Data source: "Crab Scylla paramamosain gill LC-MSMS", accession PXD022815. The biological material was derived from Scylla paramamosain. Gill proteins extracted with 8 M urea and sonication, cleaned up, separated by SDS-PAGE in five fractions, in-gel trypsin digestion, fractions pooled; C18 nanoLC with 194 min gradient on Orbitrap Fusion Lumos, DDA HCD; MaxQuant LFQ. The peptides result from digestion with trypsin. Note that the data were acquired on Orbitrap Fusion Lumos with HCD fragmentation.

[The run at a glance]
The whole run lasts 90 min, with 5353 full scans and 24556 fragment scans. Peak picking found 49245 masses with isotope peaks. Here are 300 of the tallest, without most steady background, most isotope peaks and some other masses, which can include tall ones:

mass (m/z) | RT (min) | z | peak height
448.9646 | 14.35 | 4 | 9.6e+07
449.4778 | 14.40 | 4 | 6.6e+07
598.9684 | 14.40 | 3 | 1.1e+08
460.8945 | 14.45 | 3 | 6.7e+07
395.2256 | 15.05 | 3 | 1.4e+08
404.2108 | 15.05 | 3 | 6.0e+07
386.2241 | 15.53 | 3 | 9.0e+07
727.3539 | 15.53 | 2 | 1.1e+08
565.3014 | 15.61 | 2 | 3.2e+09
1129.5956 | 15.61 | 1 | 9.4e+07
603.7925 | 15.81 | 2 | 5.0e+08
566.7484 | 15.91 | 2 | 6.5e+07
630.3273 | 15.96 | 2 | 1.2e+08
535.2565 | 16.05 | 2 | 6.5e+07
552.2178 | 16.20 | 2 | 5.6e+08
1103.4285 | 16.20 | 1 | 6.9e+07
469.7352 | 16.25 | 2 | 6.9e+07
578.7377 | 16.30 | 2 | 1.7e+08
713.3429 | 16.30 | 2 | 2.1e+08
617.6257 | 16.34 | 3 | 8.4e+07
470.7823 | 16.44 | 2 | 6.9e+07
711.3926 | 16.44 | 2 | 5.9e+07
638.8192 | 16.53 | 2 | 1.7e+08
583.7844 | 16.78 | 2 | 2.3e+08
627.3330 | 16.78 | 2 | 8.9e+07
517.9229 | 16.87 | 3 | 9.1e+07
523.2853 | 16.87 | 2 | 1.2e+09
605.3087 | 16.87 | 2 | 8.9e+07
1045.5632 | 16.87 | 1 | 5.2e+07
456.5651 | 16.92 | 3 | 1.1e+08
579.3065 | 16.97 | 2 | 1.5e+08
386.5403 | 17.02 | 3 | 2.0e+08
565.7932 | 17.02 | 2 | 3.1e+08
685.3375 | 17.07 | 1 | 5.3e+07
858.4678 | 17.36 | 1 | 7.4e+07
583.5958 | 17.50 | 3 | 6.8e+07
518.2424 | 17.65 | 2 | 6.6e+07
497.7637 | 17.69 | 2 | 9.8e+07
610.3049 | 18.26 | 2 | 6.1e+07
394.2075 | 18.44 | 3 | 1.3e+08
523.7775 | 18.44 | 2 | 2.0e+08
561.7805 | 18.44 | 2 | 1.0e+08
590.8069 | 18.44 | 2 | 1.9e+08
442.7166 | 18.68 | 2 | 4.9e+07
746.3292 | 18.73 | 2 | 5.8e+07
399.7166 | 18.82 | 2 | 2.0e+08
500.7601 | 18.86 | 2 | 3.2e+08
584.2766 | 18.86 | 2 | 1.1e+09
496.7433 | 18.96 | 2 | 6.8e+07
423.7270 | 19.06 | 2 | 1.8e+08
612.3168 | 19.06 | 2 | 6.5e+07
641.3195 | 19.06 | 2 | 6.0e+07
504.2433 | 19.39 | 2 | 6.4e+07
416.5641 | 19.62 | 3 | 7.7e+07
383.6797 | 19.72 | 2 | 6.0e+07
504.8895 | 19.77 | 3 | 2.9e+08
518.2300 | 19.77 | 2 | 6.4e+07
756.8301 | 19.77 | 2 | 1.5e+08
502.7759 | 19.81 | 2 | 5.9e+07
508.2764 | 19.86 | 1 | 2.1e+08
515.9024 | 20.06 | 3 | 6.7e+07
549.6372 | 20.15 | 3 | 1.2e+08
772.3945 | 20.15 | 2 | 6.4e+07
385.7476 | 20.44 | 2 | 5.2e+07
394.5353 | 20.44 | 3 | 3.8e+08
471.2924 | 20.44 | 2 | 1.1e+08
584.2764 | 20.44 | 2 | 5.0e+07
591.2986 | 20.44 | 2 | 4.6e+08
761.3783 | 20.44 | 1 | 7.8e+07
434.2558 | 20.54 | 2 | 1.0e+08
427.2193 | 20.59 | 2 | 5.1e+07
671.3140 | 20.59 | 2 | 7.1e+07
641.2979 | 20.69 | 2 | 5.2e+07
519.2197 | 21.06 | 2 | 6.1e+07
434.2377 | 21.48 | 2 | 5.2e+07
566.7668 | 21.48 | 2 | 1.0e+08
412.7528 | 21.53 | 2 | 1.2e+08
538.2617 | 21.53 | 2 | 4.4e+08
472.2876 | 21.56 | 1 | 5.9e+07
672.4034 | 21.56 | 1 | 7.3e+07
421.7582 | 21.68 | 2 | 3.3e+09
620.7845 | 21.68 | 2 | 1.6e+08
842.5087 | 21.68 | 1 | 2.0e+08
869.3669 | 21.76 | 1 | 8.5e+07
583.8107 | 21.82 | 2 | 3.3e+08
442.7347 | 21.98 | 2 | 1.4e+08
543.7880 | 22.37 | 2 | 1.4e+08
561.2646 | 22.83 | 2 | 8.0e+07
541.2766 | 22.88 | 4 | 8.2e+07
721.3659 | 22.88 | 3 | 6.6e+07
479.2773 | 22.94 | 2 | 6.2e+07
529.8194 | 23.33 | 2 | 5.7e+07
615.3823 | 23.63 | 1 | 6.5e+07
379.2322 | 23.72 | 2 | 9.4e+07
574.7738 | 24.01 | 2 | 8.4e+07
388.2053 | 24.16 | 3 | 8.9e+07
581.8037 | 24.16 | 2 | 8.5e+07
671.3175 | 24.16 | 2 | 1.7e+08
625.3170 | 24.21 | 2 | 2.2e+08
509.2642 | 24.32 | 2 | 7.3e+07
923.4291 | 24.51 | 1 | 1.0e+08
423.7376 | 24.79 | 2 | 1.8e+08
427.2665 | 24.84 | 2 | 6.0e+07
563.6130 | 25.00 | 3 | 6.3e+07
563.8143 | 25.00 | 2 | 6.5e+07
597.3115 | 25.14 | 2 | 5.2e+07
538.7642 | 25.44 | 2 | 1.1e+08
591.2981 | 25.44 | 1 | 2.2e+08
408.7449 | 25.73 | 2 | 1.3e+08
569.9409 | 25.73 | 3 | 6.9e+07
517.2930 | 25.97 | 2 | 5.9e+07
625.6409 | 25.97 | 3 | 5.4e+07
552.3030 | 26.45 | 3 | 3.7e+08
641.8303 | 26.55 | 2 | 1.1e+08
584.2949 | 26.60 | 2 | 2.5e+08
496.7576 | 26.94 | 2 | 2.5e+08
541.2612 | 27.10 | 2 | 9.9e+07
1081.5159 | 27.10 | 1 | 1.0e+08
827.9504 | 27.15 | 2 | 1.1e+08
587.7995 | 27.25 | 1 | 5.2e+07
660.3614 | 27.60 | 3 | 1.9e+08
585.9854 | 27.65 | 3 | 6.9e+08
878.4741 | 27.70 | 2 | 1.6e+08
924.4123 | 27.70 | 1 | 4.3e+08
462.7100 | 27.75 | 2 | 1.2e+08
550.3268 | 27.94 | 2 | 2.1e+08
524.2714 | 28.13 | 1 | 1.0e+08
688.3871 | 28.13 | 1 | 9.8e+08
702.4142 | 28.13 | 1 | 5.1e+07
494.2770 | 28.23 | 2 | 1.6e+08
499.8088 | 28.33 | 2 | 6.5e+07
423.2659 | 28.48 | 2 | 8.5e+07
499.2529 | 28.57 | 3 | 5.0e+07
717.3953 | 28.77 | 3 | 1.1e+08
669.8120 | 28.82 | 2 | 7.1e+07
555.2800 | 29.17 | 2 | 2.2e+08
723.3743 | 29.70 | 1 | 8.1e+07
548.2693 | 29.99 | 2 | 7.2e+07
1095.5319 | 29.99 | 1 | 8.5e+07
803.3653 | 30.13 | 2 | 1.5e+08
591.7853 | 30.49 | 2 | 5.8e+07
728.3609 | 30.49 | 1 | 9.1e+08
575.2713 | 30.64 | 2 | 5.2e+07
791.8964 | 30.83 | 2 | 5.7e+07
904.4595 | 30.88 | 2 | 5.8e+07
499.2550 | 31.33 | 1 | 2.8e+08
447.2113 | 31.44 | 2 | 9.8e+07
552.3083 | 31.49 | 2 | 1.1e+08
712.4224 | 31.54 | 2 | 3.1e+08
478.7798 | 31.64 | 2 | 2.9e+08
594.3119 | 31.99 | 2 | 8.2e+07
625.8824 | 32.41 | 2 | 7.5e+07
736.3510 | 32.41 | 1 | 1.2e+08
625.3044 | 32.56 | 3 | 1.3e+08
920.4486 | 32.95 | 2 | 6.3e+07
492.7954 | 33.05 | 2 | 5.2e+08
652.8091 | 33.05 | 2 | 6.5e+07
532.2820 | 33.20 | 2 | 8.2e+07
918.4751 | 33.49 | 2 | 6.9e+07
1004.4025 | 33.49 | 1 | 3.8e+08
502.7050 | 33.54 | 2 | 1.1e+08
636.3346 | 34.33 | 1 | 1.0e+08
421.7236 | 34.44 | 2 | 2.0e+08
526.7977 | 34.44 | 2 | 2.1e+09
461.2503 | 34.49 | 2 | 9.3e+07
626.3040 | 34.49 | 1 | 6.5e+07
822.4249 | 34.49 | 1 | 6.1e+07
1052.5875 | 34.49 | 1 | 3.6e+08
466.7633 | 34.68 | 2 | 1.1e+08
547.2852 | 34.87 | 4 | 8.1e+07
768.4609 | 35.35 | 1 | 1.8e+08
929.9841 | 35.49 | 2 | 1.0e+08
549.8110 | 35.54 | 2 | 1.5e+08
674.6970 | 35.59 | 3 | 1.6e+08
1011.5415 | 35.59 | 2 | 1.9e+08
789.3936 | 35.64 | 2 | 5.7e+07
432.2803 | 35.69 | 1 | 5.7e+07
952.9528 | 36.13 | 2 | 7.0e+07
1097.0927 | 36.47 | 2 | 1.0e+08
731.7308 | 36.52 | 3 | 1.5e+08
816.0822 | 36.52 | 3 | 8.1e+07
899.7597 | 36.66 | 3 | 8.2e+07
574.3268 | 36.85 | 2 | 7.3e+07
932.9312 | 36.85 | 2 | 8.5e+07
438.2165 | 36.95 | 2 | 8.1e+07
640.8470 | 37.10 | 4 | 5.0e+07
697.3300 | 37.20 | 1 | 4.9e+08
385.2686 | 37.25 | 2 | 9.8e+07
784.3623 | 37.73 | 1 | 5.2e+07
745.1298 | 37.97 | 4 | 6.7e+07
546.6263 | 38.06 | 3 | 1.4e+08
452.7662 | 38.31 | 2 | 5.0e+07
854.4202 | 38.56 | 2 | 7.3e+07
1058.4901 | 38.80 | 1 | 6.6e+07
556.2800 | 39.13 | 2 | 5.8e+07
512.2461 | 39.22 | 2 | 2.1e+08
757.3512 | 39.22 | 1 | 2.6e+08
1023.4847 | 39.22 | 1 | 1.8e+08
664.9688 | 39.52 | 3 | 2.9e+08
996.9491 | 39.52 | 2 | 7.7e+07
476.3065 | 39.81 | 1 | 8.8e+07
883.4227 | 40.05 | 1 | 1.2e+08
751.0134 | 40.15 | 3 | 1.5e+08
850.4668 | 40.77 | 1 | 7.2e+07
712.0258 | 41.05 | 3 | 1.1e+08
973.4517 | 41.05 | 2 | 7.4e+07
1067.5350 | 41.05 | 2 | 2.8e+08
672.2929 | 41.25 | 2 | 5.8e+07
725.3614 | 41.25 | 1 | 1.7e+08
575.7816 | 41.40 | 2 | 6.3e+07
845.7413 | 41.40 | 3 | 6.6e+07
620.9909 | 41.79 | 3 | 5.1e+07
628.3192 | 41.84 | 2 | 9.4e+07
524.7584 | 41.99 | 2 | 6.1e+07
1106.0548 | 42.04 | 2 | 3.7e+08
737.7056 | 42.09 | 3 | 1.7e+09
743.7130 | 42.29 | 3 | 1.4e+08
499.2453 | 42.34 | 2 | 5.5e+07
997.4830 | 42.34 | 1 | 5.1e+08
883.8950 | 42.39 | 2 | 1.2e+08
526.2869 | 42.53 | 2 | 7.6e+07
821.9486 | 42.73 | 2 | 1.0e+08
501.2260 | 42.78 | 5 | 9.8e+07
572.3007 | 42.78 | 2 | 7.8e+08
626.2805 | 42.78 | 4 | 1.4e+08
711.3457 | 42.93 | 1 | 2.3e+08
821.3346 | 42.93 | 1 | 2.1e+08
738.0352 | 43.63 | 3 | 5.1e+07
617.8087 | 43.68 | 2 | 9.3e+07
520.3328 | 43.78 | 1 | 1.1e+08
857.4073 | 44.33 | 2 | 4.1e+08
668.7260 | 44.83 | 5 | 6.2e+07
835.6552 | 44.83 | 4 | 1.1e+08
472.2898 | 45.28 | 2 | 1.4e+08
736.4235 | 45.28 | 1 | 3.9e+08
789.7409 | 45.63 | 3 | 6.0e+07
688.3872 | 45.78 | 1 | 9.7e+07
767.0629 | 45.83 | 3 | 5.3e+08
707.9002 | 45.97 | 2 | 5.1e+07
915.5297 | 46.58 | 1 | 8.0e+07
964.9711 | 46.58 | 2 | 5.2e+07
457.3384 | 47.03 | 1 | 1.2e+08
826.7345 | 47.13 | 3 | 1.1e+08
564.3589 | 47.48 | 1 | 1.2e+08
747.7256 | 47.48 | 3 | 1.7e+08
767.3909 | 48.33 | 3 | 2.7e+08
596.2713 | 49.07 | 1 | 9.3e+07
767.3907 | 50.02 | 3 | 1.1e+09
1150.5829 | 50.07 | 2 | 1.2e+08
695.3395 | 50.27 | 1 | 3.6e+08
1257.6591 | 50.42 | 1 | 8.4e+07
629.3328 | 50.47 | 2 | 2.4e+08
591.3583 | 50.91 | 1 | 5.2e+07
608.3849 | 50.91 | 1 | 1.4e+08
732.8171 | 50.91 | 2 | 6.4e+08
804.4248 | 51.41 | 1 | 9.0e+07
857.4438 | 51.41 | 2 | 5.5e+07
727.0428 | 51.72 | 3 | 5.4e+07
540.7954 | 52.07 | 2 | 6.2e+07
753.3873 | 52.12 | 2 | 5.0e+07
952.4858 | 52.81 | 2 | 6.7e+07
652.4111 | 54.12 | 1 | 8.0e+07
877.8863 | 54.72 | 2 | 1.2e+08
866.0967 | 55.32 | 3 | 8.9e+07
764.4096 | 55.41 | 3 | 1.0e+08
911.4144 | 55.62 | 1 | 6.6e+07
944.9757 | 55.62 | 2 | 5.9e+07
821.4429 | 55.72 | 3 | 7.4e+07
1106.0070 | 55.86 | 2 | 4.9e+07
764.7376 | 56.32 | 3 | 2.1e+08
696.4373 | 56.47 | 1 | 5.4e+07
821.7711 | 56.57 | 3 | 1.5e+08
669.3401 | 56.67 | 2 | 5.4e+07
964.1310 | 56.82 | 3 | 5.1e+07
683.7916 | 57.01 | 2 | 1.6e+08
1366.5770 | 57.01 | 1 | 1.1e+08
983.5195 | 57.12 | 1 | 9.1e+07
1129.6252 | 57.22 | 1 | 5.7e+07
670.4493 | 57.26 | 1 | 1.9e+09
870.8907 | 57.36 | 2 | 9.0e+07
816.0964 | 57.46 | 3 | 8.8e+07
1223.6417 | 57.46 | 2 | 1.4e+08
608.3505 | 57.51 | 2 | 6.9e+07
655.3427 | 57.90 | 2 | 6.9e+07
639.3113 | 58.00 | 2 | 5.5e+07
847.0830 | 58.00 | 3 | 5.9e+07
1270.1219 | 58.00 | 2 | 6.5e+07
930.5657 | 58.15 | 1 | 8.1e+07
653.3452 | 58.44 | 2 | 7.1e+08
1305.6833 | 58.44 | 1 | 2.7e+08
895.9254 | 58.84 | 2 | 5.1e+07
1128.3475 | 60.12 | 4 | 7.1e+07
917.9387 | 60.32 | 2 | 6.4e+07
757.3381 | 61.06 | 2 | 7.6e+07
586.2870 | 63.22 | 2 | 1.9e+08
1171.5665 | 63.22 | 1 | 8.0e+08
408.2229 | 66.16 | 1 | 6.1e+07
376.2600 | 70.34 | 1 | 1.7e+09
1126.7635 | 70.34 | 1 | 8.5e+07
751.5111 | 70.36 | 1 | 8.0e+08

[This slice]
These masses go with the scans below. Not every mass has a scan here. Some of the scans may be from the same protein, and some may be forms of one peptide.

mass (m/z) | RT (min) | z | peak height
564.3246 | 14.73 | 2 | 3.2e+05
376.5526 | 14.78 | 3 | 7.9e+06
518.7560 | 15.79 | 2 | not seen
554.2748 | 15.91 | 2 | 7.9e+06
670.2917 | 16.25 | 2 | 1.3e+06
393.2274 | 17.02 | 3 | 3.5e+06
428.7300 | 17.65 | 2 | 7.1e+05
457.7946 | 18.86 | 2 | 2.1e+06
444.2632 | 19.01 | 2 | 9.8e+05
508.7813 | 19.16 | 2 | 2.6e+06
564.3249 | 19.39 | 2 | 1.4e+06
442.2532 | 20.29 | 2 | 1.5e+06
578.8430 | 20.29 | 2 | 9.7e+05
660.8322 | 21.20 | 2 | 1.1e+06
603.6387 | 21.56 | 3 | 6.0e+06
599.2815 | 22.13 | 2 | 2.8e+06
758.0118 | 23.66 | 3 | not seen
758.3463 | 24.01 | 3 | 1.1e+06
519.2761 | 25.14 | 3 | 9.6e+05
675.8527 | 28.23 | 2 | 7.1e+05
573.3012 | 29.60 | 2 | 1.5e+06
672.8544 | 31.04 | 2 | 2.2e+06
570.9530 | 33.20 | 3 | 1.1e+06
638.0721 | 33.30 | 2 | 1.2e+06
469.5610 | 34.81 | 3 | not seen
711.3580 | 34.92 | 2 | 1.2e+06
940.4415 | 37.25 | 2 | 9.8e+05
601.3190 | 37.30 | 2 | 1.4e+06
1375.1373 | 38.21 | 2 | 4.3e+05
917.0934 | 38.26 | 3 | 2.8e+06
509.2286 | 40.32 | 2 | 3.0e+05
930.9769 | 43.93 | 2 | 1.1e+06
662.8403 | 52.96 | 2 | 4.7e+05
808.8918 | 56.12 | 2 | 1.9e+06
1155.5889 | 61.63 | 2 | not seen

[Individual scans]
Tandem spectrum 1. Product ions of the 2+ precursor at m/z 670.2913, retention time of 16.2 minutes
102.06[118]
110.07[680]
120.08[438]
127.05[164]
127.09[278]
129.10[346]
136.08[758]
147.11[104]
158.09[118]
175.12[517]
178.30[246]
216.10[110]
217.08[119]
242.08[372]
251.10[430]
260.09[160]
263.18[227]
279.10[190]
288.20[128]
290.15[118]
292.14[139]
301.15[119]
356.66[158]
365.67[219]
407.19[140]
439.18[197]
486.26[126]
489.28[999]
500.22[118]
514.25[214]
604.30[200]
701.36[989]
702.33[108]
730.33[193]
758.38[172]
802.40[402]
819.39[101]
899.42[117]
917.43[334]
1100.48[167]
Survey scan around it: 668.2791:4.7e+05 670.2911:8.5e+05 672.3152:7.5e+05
Peptide call: GSDYDTPDGTGVR (confidence 99%)
Fragment matches: 489.28 y5 | 701.36 y7 | 136.08 immonium Y | 175.12 y1 | 251.10 internal DY-CO | 802.40 y8 | 242.08 b3-H2O | 917.43 y9 | 604.30 y6 | 279.10 internal DY | 127.05 b2-H2O | 260.09 b3 | 217.08 internal DT | 158.09 y1-NH3 | 899.42 y9-H2O | 216.10 internal GTG

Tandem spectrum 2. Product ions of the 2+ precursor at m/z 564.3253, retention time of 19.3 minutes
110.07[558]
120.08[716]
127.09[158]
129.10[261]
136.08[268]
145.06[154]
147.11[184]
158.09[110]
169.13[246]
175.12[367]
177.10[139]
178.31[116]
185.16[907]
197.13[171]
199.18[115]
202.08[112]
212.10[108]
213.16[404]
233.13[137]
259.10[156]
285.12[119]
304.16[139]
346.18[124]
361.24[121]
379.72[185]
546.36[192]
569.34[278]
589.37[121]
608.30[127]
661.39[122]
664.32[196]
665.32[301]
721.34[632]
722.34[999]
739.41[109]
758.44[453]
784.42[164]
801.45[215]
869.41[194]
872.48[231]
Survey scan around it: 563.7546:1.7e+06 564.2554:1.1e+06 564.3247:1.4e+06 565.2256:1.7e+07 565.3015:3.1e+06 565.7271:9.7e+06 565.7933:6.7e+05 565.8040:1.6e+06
Peptide call: no peptide assigned

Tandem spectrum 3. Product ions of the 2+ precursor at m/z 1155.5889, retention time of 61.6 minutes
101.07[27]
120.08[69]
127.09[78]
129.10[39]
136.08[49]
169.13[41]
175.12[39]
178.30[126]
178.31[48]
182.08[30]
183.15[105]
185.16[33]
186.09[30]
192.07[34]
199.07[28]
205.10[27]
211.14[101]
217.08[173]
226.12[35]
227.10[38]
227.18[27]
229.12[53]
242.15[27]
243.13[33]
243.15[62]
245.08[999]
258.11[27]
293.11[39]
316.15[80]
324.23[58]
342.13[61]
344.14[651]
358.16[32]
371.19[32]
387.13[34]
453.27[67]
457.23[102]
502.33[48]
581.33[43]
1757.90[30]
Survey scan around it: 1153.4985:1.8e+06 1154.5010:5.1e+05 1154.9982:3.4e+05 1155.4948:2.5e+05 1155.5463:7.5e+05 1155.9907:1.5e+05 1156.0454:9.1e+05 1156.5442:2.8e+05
Peptide call: no confident match

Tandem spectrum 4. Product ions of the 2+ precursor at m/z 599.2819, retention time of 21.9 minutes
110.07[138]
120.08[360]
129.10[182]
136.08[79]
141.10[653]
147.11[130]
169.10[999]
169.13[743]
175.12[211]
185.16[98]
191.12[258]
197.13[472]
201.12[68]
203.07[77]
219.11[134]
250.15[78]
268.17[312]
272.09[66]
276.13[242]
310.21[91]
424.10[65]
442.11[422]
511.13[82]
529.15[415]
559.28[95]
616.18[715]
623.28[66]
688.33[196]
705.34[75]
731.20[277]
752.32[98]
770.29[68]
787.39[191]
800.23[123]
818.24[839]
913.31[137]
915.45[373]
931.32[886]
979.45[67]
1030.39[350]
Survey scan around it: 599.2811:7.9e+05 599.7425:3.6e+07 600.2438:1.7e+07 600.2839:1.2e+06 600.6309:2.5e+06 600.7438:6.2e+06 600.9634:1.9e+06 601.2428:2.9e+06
Peptide call: AFGAVEVM[+15.9949]SDR (confidence 80%)
Fragment matches: 915.45 y9-CH4SO | 120.08 immonium F | 191.12 a2 | 276.13 b3 | 175.12 y1 | 688.33 y6-CH4SO | 787.39 y7-CH4SO | 219.11 b2 | 752.32 y6 | 559.28 y5-CH4SO | 979.45 y9 | 623.28 y5

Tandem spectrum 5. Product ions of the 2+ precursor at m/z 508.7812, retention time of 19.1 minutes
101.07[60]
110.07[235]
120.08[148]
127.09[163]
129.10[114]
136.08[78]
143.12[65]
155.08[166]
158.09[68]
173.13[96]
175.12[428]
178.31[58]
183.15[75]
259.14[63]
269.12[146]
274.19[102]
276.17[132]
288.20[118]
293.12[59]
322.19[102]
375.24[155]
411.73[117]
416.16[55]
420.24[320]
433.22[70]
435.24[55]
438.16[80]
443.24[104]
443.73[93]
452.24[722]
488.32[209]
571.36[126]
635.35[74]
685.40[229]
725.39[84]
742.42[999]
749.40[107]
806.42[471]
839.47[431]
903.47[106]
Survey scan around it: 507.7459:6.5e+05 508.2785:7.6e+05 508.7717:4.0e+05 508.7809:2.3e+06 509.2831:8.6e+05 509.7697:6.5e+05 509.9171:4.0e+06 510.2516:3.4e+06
Peptide call: IPGNM[+15.9949]LVTR (confidence 99%)
Fragment matches: 742.42 y7-CH4SO | 452.24 y8++ | 806.42 y7 | 839.47 y8-CH4SO | 175.12 y1 | 420.24 y8-CH4SO++ | 685.40 y6-CH4SO | 488.32 y4 | 375.24 y3 | 269.12 internal PGN | 276.17 y2 | 571.36 y5-CH4SO | 749.40 y6 | 903.47 y8 | 443.73 y8-NH3++ | 183.15 a2 | 635.35 y5 | 158.09 y1-NH3 | 259.14 y2-NH3 | 416.16 internal PGNM[+15.9949]

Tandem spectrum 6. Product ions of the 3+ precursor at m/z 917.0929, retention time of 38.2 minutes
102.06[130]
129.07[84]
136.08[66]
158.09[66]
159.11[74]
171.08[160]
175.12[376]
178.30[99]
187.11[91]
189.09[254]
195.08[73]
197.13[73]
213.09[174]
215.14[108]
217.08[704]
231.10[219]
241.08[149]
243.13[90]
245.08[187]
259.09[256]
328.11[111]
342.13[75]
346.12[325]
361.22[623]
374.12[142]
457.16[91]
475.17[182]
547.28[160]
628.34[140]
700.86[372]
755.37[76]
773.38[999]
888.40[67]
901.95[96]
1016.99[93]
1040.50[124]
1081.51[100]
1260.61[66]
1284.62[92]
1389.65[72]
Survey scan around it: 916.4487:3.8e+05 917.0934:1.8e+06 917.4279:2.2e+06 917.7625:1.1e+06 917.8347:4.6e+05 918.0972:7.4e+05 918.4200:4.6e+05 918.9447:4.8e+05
Peptide call: TDEEIETETSVDVGSLRDPEADSVR (confidence 99%)
Fragment matches: 773.38 y7 | 217.08 b2 | 361.22 y3 | 175.12 y1 | 700.86 y13++ | 346.12 b3 | 259.09 internal EE | 189.09 a2 | 231.10 internal ET | 245.08 internal DE | 475.17 b4 | 213.09 internal DP | 547.28 y5 | 241.08 internal EE-H2O | 374.12 internal DEE | 102.06 immonium E | 328.11 b3-H2O | 215.14 internal EI-CO | 1081.51 y20++ | 901.95 y17++ | 1016.99 y19++ | 1284.62 y12-NH3 | 187.11 internal SV | 457.16 b4-H2O | 243.13 internal EI | 755.37 y7-H2O | 342.13 internal DPE | 159.11 internal SV-CO | 888.40 y8 | 158.09 y1-NH3

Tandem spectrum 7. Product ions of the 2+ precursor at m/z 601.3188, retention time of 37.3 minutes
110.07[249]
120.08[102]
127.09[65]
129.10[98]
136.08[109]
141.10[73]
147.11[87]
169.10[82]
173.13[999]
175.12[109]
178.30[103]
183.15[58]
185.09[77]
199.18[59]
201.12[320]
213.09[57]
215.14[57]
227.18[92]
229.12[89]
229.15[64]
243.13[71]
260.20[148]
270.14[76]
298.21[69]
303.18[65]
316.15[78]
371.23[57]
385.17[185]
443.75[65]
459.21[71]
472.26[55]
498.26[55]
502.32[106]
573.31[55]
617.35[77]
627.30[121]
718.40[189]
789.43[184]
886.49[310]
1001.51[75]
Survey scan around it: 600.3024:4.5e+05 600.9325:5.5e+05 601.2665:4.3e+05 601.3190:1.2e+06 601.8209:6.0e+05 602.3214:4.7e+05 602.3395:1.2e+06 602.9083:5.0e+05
Peptide call: SLDPATDLELK (confidence 99%)
Fragment matches: 173.13 a2 | 201.12 b2 | 886.49 y8 | 718.40 y6 | 385.17 internal DPAT | 789.43 y7 | 260.20 y2 | 627.30 internal PATDLE | 502.32 y4 | 129.10 y1-H2O | 229.12 internal LD | 147.11 y1 | 169.10 internal PA | 316.15 b3 | 617.35 y5 | 185.09 internal DP-CO | 270.14 internal PAT | 1001.51 y9 | 141.10 internal PA-CO | 459.21 internal TDLE | 243.13 internal LE | 443.75 y8++ | 215.14 internal LE-CO | 371.23 y3-H2O | 213.09 internal DP | 498.26 internal PATDL

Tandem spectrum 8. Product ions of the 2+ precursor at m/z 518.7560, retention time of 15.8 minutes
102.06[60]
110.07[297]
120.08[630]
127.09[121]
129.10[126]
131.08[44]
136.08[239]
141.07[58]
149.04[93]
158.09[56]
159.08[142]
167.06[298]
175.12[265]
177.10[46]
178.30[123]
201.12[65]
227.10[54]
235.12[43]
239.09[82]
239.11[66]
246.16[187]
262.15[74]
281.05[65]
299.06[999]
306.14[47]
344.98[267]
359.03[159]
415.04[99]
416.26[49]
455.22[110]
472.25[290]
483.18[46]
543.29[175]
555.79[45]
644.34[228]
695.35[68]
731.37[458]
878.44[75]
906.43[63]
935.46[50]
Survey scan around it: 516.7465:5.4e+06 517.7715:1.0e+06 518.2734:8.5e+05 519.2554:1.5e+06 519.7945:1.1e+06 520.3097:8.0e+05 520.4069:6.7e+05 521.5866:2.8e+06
Peptide call: TGFSTAPEAR (confidence 99%)
Fragment matches: 120.08 immonium F | 731.37 y7 | 472.25 y4 | 175.12 y1 | 644.34 y6 | 246.16 y2 | 543.29 y5 | 159.08 b2 | 455.22 y4-NH3 | 878.44 y8 | 102.06 immonium E | 141.07 b2-H2O | 158.09 y1-NH3 | 227.10 internal PE | 935.46 y9 | 306.14 b3 | 131.08 a2

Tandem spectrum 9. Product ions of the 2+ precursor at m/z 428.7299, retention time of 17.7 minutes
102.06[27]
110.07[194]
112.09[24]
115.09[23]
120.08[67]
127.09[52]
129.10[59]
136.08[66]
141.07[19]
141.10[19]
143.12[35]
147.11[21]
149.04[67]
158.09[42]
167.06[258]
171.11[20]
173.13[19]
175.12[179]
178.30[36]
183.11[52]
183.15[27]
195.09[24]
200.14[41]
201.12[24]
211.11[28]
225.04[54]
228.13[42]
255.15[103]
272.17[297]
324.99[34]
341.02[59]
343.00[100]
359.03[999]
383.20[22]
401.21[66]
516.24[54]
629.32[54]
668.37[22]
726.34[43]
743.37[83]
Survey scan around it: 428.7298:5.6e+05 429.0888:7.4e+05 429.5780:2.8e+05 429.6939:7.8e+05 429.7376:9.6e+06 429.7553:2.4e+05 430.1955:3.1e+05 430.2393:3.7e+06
Peptide call: INIDEPR (confidence 99%)
Fragment matches: 272.17 y2 | 175.12 y1 | 255.15 y2-NH3 | 743.37 y6 | 401.21 y3 | 629.32 y5 | 516.24 y4 | 726.34 y6-NH3 | 228.13 b2 | 158.09 y1-NH3 | 200.14 a2 | 211.11 b2-NH3 | 102.06 immonium E | 112.09 immonium R-NH3 | 383.20 y3-H2O

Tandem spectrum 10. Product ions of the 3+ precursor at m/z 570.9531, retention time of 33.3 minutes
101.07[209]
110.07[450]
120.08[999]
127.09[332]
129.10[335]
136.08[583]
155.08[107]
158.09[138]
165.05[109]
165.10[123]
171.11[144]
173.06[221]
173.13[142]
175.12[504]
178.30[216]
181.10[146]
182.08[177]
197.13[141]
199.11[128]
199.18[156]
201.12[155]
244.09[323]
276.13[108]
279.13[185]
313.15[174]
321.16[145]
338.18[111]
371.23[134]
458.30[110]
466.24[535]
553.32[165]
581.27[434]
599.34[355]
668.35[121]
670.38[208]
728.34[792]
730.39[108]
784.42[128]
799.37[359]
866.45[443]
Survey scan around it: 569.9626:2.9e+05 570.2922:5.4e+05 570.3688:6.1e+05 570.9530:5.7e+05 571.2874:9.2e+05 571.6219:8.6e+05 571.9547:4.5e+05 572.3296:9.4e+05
Peptide call: KLELDANQAFDQYR (confidence 99%)
Fragment matches: 120.08 immonium F | 728.34 y5 | 136.08 immonium Y | 466.24 y3 | 175.12 y1 | 581.27 y4 | 799.37 y6 | 599.34 b5 | 244.09 internal DQ | 101.07 immonium Q | 670.38 b6 | 321.16 y2-NH3 | 158.09 y1-NH3 | 371.23 b3 | 784.42 b7 | 338.18 y2

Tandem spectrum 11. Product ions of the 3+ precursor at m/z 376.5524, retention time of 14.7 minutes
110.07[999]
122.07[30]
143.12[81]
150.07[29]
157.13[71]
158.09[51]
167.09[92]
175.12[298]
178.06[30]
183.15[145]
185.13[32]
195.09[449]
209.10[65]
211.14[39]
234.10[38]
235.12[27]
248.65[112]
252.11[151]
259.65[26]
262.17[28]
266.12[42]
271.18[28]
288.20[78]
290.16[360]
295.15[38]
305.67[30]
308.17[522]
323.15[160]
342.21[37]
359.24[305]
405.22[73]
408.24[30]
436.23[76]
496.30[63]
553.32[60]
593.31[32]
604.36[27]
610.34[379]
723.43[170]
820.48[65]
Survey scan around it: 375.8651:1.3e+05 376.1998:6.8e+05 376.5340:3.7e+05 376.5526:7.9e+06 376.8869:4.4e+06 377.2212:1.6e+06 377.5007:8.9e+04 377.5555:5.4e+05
Peptide call: HGLPLGGHAIR (confidence 99%)
Fragment matches: 110.07 immonium H | 308.17 b3 | 195.09 b2 | 610.34 y6 | 290.16 b3-H2O | 359.24 y3 | 175.12 y1 | 723.43 y7 | 323.15 internal GGHA | 252.11 internal GGH | 183.15 internal LP-CO | 248.65 y4++ | 167.09 a2 | 288.20 y2 | 405.22 b4 | 157.13 internal AI-CO | 820.48 y8 | 209.10 internal HA | 496.30 y4 | 553.32 y5 | 158.09 y1-NH3 | 266.12 internal GHA | 211.14 internal LP | 342.21 y3-NH3 | 185.13 internal AI | 593.31 y6-NH3 | 305.67 y6++ | 271.18 y2-NH3

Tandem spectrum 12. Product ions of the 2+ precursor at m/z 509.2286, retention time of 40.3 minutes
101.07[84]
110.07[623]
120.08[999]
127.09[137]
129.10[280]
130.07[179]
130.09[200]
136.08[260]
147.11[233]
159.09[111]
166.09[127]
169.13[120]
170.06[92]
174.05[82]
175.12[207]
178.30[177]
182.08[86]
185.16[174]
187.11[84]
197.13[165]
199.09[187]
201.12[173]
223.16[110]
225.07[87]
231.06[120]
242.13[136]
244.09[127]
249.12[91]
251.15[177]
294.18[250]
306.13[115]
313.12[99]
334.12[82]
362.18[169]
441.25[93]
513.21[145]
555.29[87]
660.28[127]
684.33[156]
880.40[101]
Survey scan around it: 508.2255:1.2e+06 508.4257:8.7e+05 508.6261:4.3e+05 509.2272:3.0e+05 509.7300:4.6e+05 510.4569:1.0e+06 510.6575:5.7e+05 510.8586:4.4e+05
Peptide call: M[+15.9949]WENFFK (confidence 99%)
Fragment matches: 120.08 immonium F | 129.10 y1-H2O | 294.18 y2 | 147.11 y1 | 130.09 y1-NH3 | 684.33 y5 | 513.21 b4-CH4SO | 660.28 b5-CH4SO | 306.13 a2 | 159.09 immonium W | 441.25 y3 | 555.29 y4 | 334.12 b2

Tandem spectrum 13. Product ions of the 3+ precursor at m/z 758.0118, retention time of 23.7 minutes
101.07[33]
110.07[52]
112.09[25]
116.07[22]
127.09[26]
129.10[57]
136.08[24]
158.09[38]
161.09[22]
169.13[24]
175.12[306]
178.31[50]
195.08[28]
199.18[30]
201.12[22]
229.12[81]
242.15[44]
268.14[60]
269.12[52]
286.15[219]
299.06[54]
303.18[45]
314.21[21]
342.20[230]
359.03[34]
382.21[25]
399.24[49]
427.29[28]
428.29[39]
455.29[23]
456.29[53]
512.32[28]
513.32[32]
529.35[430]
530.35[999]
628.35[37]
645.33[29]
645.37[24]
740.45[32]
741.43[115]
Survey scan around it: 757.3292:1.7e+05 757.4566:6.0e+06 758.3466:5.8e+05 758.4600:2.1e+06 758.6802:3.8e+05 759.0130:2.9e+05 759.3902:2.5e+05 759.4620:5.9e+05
Peptide call: QM[+15.9949]EQDC[+57.0215]PVSESSPHIANIGR as its M+1 isotope (confidence 25%)
Fragment matches: 175.12 y1 | 110.07 immonium H | 158.09 y1-NH3 | 101.07 a1 | 112.09 immonium R-NH3 | 382.21 y7-NH3++

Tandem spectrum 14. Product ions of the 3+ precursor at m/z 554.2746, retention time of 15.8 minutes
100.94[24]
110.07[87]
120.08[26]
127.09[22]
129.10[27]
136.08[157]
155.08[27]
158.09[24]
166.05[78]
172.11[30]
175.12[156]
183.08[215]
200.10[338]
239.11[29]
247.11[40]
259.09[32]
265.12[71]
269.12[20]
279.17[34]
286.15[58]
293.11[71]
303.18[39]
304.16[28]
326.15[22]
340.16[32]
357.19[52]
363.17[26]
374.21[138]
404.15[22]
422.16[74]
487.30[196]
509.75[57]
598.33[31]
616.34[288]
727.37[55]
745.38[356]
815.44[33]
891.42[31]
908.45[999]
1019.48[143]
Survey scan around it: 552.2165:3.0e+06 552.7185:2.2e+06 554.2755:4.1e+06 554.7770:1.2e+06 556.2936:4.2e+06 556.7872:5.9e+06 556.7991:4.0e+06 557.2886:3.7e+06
Peptide call: unassigned

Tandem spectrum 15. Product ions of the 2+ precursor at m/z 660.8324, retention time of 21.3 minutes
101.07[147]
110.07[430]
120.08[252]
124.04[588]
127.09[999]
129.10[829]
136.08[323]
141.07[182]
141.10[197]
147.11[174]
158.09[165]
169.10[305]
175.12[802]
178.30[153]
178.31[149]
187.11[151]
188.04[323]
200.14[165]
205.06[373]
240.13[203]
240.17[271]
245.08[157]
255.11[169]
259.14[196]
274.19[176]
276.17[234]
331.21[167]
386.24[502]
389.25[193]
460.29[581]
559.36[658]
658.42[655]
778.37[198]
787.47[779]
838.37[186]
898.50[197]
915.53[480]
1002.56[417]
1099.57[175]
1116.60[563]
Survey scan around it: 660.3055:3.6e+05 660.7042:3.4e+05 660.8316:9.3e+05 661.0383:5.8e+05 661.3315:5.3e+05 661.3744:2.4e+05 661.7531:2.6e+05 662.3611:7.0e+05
Peptide call: GM[+15.9949]NSQEVVALTR (confidence 99%)
Fragment matches: 175.12 y1 | 787.47 y7 | 559.36 y5 | 658.42 y6 | 460.29 y4 | 1116.60 y10 | 915.53 y8 | 1002.56 y9 | 205.06 b2 | 276.17 y2 | 898.50 y8-NH3 | 259.14 y2-NH3 | 389.25 y3 | 141.07 b2-CH4SO | 1099.57 y10-NH3 | 255.11 b3-CH4SO | 158.09 y1-NH3 | 101.07 immonium Q

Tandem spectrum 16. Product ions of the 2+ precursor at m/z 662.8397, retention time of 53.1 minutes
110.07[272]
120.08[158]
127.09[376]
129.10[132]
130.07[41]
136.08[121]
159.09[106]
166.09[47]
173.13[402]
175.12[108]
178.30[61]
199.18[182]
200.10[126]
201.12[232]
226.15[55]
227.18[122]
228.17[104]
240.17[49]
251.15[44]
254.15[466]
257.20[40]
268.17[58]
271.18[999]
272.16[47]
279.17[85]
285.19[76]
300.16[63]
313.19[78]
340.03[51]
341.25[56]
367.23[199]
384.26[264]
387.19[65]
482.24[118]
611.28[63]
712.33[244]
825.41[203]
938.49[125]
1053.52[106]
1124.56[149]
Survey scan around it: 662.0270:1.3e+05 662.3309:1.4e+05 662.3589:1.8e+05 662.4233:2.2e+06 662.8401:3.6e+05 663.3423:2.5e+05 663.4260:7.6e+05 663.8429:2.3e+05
Peptide call: SLADLLTESYGR (confidence 99%)
Fragment matches: 254.15 b3-H2O | 173.13 a2 | 712.33 y6 | 201.12 b2 | 825.41 y7 | 1124.56 y10 | 938.49 y8 | 136.08 immonium Y | 482.24 y4 | 175.12 y1 | 1053.52 y9 | 387.19 b4 | 300.16 internal LAD | 611.28 y5 | 272.16 b3

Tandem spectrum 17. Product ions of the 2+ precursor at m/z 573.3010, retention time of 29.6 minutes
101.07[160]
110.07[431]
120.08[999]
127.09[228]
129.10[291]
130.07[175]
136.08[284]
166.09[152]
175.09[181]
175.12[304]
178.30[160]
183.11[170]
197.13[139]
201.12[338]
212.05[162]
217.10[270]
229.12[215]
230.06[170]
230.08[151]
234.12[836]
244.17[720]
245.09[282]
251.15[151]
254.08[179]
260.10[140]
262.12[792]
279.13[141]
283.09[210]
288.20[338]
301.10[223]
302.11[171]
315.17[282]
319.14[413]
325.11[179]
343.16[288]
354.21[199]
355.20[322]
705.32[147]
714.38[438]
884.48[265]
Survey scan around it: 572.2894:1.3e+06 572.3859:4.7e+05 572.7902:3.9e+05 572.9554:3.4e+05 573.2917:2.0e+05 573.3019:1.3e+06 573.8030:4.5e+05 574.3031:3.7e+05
Peptide call: NFGIGGDIQPK (confidence 90%)
Fragment matches: 120.08 immonium F | 234.12 a2 | 262.12 b2 | 244.17 y2 | 714.38 y7 | 319.14 b3 | 201.12 internal DI-CO | 355.20 y3-NH3 | 129.10 y1-H2O | 343.16 internal IGGD | 245.09 b2-NH3 | 884.48 y9 | 229.12 internal DI | 354.21 y3-H2O | 302.11 b3-NH3 | 101.07 immonium Q | 230.08 internal GGD

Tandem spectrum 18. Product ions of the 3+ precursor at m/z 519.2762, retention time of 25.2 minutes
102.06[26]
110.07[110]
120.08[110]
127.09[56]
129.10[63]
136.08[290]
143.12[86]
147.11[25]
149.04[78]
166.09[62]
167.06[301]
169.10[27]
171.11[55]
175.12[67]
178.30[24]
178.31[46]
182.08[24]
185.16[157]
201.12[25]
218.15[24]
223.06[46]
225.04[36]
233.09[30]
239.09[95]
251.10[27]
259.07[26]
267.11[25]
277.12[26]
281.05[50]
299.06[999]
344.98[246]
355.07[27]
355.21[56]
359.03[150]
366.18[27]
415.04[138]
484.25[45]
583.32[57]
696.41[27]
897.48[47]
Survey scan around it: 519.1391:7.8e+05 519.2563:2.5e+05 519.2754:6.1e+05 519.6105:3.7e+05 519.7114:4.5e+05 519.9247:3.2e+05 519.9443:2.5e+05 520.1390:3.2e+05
Peptide call: VIGIEM[+15.9949]SNIVEHAK (confidence 90%)
Fragment matches: 185.16 a2 | 110.07 immonium H | 129.10 y1-H2O | 583.32 y5 | 355.21 y3 | 897.48 y8 | 484.25 y4 | 696.41 y6 | 102.06 immonium E | 201.12 y2-NH3 | 147.11 y1 | 218.15 y2

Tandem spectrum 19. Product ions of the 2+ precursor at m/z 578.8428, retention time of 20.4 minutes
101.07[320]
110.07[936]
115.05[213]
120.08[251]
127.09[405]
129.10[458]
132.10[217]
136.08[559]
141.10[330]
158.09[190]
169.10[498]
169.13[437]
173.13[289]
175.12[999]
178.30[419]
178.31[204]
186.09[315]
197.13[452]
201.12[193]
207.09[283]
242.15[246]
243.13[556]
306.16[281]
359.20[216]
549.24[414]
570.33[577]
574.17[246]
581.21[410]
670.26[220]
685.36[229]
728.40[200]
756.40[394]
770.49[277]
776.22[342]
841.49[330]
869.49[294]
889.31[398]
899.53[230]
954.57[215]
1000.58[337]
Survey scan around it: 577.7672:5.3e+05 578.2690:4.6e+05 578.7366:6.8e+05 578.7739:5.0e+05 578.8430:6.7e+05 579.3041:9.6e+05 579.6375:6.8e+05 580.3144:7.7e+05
Peptide call: RTEIANALIR (confidence 99%)
Fragment matches: 175.12 y1 | 570.33 p-NH3++ | 756.40 b7 | 1000.58 y9 | 841.49 a8 | 869.49 b8 | 770.49 y7 | 899.53 y8 | 685.36 b6 | 359.20 a3 | 728.40 a7 | 158.09 y1-NH3

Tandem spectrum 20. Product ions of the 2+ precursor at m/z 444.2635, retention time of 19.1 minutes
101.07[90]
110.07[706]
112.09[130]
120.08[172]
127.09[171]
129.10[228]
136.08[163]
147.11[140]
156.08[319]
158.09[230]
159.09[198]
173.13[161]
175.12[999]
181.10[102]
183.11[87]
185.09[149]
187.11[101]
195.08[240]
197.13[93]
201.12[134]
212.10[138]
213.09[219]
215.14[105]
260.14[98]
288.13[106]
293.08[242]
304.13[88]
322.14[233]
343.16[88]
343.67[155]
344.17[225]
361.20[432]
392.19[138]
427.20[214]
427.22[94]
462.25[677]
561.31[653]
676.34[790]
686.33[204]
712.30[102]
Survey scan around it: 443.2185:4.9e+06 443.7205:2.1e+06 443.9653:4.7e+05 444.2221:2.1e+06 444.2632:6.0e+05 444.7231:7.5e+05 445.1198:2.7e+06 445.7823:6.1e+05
Peptide call: unknown

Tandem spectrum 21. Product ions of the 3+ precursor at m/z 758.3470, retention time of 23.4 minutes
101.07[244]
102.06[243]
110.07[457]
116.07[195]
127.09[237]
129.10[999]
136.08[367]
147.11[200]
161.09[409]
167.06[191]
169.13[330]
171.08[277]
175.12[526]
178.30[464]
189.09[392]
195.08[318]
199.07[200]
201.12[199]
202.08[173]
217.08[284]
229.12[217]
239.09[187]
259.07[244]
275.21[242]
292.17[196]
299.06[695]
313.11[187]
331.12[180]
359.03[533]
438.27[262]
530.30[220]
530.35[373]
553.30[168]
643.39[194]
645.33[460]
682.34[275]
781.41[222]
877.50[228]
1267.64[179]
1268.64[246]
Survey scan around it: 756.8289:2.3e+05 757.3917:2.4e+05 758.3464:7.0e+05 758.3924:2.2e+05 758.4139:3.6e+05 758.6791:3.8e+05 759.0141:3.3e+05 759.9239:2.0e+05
Peptide call: TSQNSELNNM[+15.9949]QDLVEDYKK as its M+1 isotope (confidence 90%)
Fragment matches: 129.10 y1-H2O | 161.09 a2 | 189.09 b2 | 136.08 immonium Y | 171.08 b2-H2O | 682.34 y5 | 438.27 y3 | 101.07 immonium Q | 102.06 immonium E | 275.21 y2 | 781.41 y6 | 147.11 y1 | 313.11 internal NSE-H2O | 331.12 internal NSE | 553.30 y4

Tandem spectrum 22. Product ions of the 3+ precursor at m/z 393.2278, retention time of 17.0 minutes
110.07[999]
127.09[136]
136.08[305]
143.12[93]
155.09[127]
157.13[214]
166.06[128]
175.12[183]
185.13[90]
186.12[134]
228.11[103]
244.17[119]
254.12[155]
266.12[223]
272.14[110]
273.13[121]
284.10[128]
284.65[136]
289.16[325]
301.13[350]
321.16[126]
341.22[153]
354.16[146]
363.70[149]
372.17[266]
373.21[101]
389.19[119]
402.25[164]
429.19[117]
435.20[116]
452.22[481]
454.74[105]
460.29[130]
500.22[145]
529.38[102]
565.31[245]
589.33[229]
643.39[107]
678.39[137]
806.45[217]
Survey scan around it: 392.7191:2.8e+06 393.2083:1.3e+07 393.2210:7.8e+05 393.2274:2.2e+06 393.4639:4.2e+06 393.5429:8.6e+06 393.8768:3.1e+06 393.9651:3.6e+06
Peptide call: ALVPAHEVVSR (confidence 80%)
Fragment matches: 110.07 immonium H | 589.33 y5 | 157.13 a2 | 175.12 y1 | 363.70 y6++ | 460.29 y4 | 435.20 internal PAHE | 185.13 b2

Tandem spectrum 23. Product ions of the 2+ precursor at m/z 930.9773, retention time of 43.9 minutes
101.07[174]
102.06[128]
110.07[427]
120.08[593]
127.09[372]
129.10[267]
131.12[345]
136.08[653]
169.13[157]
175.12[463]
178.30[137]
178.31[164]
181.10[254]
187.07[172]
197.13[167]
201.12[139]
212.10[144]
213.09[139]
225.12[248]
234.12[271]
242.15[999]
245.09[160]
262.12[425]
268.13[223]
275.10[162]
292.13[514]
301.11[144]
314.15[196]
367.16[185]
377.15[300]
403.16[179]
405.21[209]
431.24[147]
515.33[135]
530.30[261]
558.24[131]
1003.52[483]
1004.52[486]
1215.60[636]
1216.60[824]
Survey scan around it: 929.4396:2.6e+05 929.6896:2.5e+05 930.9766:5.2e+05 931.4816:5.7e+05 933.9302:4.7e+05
Peptide call: LQYQLPDGSTVEVGQAR (confidence 90%)
Fragment matches: 242.15 b2 | 1216.60 y12 13C | 136.08 immonium Y | 1215.60 y12 | 1004.52 y10 13C | 1003.52 y10 | 175.12 y1 | 530.30 y5 | 225.12 b2-NH3 | 405.21 b3 | 101.07 immonium Q | 431.24 y4 | 102.06 immonium E

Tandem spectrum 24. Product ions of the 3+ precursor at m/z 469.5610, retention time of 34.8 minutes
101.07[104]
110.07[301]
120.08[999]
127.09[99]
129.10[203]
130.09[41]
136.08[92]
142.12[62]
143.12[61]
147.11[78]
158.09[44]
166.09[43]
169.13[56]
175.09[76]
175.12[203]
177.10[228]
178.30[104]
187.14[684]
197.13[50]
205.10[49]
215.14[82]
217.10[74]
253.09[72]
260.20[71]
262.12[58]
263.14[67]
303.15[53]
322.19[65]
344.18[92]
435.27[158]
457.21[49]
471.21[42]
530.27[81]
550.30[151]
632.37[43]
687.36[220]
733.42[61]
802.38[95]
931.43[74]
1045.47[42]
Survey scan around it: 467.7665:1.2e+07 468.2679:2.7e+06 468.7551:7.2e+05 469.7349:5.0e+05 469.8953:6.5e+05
Peptide call: TIFNEDHDIFR (confidence 99%)
Fragment matches: 120.08 immonium F | 187.14 a2 | 110.07 immonium H | 687.36 y5 | 175.12 y1 | 435.27 y3 | 550.30 y4 | 802.38 y6 | 344.18 y5++ | 215.14 b2 | 931.43 y7 | 253.09 internal DH | 322.19 y2 | 262.12 internal FN | 197.13 b2-H2O | 457.21 y7-H2O++ | 158.09 y1-NH3 | 1045.47 y8

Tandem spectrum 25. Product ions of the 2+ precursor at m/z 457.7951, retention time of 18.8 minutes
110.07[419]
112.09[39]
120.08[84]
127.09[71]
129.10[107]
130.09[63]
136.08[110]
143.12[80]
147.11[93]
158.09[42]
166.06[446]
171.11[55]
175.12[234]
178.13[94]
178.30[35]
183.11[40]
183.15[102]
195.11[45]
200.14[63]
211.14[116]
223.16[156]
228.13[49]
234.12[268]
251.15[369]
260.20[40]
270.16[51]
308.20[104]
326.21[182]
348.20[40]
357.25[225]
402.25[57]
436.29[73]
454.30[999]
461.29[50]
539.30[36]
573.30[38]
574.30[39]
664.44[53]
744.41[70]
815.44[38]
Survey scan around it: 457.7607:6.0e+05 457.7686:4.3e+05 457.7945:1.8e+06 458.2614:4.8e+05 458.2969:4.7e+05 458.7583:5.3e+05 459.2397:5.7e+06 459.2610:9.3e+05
Peptide call: HLPPILPK (confidence 60%); HLPIPLPK (confidence 30%)
These differ by one swap of neighbours.
Fragment matches (first sequence): 110.07 immonium H | 251.15 b2 | 357.25 y3 | 223.16 a2 | 129.10 y1-H2O | 308.20 internal LPP | 147.11 y1 | 130.09 y1-NH3 | 664.44 y6 | 348.20 b3

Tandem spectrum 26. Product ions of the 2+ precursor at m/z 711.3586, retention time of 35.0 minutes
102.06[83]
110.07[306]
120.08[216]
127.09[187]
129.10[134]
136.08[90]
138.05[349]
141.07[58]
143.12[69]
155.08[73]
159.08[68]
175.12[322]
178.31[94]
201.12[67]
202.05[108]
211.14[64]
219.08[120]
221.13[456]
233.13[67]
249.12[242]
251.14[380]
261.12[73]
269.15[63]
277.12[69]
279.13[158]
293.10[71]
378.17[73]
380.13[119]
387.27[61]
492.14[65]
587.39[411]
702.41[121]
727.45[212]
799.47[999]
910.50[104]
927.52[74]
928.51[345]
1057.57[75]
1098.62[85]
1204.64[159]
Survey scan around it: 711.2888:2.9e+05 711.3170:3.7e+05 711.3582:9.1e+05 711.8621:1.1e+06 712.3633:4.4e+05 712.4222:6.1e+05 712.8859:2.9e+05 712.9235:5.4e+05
Peptide call: AM[+15.9949]FEAEPILQTR (confidence 90%)
Fragment matches: 175.12 y1 | 120.08 immonium F | 727.45 y6 | 219.08 b2 | 910.50 y8-NH3 | 102.06 immonium E | 927.52 y8 | 155.08 b2-CH4SO

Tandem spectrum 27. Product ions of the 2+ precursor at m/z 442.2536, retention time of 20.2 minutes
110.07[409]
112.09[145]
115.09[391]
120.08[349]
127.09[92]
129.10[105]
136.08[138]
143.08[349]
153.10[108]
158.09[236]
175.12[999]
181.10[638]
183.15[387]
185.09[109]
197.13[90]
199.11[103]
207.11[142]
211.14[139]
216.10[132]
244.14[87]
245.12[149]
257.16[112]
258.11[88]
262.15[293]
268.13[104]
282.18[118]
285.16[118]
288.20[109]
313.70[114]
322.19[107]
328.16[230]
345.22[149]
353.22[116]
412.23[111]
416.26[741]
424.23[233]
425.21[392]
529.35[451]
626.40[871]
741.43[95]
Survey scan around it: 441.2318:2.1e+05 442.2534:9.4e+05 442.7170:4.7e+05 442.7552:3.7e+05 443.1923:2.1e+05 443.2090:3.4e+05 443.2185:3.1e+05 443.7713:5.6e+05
Peptide call: AADPIAAVR (confidence 99%)
Fragment matches: 175.12 y1 | 626.40 y6 | 416.26 y4 | 529.35 y5 | 115.09 a2 | 183.15 internal PI-CO | 143.08 b2 | 158.09 y1-NH3 | 345.22 y3 | 112.09 immonium R-NH3 | 211.14 internal PI | 282.18 internal PIA | 353.22 internal PIAA | 313.70 y6++ | 257.16 y2-NH3 | 741.43 y7 | 258.11 b3

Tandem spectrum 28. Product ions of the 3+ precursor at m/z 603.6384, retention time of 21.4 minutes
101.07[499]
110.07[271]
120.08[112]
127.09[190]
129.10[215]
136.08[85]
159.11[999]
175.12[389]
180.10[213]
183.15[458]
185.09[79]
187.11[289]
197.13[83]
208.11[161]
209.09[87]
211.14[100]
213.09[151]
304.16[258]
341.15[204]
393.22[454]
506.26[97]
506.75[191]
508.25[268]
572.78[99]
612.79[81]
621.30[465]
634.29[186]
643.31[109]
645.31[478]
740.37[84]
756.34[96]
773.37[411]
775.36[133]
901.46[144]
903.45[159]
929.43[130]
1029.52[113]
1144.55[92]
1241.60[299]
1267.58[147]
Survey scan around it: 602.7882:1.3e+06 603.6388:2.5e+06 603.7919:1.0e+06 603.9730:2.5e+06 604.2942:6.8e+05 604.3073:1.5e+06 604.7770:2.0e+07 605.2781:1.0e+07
Peptide call: none found

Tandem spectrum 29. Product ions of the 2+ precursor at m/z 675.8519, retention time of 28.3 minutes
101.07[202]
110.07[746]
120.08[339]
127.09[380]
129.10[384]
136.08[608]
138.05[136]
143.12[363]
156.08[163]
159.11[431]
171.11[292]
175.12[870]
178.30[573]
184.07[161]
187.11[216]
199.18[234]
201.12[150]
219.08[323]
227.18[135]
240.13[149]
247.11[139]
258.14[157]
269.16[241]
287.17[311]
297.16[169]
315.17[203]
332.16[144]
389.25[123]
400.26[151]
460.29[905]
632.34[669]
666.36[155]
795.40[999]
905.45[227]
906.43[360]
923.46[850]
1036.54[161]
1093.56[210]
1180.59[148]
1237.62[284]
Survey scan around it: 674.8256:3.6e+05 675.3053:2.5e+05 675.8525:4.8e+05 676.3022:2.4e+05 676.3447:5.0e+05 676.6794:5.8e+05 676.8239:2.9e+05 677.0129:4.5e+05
Peptide call: IGSGIQYGDATLR (confidence 99%)
Fragment matches: 795.40 y7 | 460.29 y4 | 175.12 y1 | 923.46 y8 | 632.34 y6 | 136.08 immonium Y | 143.12 a2 | 906.43 y8-NH3 | 287.17 a4 | 171.11 b2 | 1237.62 y12 | 905.45 y8-H2O | 1093.56 y10 | 315.17 b4 | 101.07 immonium Q | 297.16 b4-H2O | 1036.54 y9 | 258.14 b3 | 240.13 b3-H2O | 1180.59 y11 | 389.25 y3

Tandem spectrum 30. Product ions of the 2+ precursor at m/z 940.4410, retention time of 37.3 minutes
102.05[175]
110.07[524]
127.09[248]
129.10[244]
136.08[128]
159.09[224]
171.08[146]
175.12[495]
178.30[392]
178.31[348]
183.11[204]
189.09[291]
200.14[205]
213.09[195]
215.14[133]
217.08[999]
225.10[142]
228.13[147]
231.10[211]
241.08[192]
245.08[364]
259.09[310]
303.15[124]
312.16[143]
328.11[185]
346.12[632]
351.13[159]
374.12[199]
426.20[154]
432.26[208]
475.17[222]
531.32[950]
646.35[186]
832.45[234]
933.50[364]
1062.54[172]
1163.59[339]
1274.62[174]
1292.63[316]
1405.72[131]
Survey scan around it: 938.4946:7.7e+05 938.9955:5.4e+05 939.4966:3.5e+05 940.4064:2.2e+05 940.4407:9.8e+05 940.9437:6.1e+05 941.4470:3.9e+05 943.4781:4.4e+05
Relative to scan 6, this peptide measures about 869.39 Da lighter. The peaks in common include that scan's b2, b3, b4 and y1.
Peptide call: TDEEIETETSVDVGSLR (confidence 99%)
Fragment matches: 217.08 b2 | 531.32 y5 | 346.12 b3 | 175.12 y1 | 245.08 internal DE | 933.50 y9 | 1163.59 y11 | 1292.63 y12 | 259.09 internal EE | 189.09 a2 | 832.45 y8 | 475.17 b4 | 231.10 internal ET | 432.26 y4 | 374.12 internal DEE | 213.09 internal ET-H2O | 241.08 internal EE-H2O | 646.35 y6 | 328.11 b3-H2O | 102.05 immonium E | 1274.62 y12-H2O | 1062.54 y10 | 1405.72 y13

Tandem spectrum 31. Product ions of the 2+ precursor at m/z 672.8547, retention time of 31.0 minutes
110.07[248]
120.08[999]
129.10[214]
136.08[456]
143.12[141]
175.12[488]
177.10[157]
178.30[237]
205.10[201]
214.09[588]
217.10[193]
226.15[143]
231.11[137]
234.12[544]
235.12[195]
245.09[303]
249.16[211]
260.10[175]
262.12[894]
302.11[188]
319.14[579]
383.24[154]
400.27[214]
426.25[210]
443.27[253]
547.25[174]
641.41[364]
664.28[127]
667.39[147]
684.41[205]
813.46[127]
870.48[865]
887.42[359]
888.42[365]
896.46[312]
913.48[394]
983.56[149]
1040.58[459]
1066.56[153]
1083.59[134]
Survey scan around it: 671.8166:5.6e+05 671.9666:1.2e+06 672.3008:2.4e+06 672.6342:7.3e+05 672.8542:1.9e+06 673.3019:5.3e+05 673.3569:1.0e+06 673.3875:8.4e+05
Relative to scan 17, the neutral mass is about 199.11 Da heavier. Recurring here: that scan's b2 and b3. Shifted by that mass: that scan's y2 to 443.27 (y3 here), y7 to 913.48 (y8 here), y9 to 1083.59 (y10 here).
Peptide call: NFGIGGDIQPK[+43.0058]R (confidence 55%)
Fragment matches: 120.08 immonium F | 262.12 b2 | 319.14 b3 | 234.12 a2 | 175.12 y1 | 913.48 y8 | 896.46 y8-NH3 | 245.09 b2-NH3 | 443.27 y3 | 426.25 y3-NH3 | 684.41 y5 | 205.10 internal FG | 302.11 b3-NH3 | 177.10 internal FG-CO | 1066.56 y10-NH3 | 667.39 y5-NH3 | 1083.59 y10

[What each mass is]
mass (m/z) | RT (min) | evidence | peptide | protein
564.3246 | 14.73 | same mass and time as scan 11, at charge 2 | HGLPLGGHAIR | Peptidase C1A papain C-terminal domain-containing protein (A0AAW0SYC0)
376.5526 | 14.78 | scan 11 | HGLPLGGHAIR | Peptidase C1A papain C-terminal domain-containing protein (A0AAW0SYC0)
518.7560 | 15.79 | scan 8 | TGFSTAPEAR | type I protein arginine methyltransferase (A0AAW0V3P0)
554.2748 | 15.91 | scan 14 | unassigned | -
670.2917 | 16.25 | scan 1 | GSDYDTPDGTGVR | UDP-glucose 4-epimerase (A0AAW0SIT4)
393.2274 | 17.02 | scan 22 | ALVPAHEVVSR (uncertain) | Transferrin-like domain-containing protein (A0AAW0UVA1), if the peptide is right
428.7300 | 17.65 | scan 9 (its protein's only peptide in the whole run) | INIDEPR | Sidoreflexin (A0AAW0U3V4) (rests on one peptide)
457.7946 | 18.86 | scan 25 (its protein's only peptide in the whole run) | HLPPILPK (uncertain) | Cuticle protein (A0AAW0TLJ5), if the peptide is right (rests on one peptide)
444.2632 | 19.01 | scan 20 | unassigned | -
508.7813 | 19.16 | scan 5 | IPGNM[+15.9949]LVTR | Transferrin-like domain-containing protein (A0AAW0UVA1)
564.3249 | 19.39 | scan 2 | unassigned | -
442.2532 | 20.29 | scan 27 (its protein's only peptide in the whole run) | AADPIAAVR | Dipeptidase E (A0AAW0SXT4) (rests on one peptide)
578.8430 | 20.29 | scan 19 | RTEIANALIR | F-actin-capping protein subunit beta (A0AAW0THQ6)
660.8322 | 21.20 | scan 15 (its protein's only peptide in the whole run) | GM[+15.9949]NSQEVVALTR | Thymidine phosphorylase (A0AAW0ST83) (rests on one peptide)
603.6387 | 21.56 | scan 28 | unassigned | -
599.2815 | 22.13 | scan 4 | AFGAVEVM[+15.9949]SDR (uncertain) | Peptidase C1A papain C-terminal domain-containing protein (A0AAW0SYC0), if the peptide is right
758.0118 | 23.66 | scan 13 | QM[+15.9949]EQDC[+57.0215]PVSESSPHIANIGR as its M+1 isotope (only a guess) | F-actin-capping protein subunit beta (A0AAW0THQ6), if the peptide is right
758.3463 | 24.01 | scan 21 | TSQNSELNNM[+15.9949]QDLVEDYKK as its M+1 isotope | KRT2 of Homo sapiens (or a close relative), a contaminant
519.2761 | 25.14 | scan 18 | VIGIEM[+15.9949]SNIVEHAK | type I protein arginine methyltransferase (A0AAW0V3P0)
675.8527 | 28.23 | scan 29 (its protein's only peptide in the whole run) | IGSGIQYGDATLR | small monomeric GTPase (A0AAW0T496) (rests on one peptide)
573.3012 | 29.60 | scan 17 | NFGIGGDIQPK | 60S ribosomal protein L7a (A0AAW0U953)
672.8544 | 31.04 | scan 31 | NFGIGGDIQPK[+43.0058]R (uncertain) | 60S ribosomal protein L7a (A0AAW0U953), if the peptide is right
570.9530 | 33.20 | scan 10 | KLELDANQAFDQYR | F-actin-capping protein subunit beta (A0AAW0THQ6)
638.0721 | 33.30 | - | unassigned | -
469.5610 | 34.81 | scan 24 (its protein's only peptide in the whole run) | TIFNEDHDIFR | Long-chain specific acyl-CoA dehydrogenase, mitochondrial (A0AAW0U8I0) (rests on one peptide)
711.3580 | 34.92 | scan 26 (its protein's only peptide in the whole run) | AM[+15.9949]FEAEPILQTR | Globin domain-containing protein (A0AAW0U537) (rests on one peptide)
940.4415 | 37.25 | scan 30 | TDEEIETETSVDVGSLR | Cytochrome b-c1 complex subunit Rieske, mitochondrial (A0AAW0TUF3)
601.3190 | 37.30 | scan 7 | SLDPATDLELK | Transferrin-like domain-containing protein (A0AAW0UVA1)
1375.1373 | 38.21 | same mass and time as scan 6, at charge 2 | TDEEIETETSVDVGSLRDPEADSVR | Cytochrome b-c1 complex subunit Rieske, mitochondrial (A0AAW0TUF3)
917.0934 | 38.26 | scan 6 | TDEEIETETSVDVGSLRDPEADSVR | Cytochrome b-c1 complex subunit Rieske, mitochondrial (A0AAW0TUF3)
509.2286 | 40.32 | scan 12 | M[+15.9949]WENFFK | Glucosamine-6-phosphate isomerase (A0AAW0TZY7)
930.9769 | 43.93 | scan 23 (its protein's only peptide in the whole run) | LQYQLPDGSTVEVGQAR | Beta-centractin (A0AAW0USK1) (rests on one peptide)
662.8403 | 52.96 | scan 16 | SLADLLTESYGR | Transferrin-like domain-containing protein (A0AAW0UVA1)
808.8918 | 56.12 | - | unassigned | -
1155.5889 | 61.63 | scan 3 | unassigned | -

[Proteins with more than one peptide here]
- Scans 5, 7 and 16: 3 peptides of Transferrin-like domain-containing protein (O3P69_000894, A0AAW0UVA1). These scans cover residues 221-231, 1152-1163 and 1285-1293 of its 1377 residues. Scan 22 may belong here too.
- Scans 6 and 30: 2 peptides of Cytochrome b-c1 complex subunit Rieske, mitochondrial (O3P69_016937, A0AAW0TUF3). These scans cover residues 180-204 of its 274 residues.
- Scans 8 and 18: 2 peptides of type I protein arginine methyltransferase (O3P69_007257, A0AAW0V3P0). These scans cover residues 145-158 and 330-339 of its 402 residues.
- Scans 10 and 19: 2 peptides of F-actin-capping protein subunit beta (O3P69_018090, A0AAW0THQ6). These scans cover residues 95-108 and 259-268 of its 279 residues. Scan 13 may belong here too.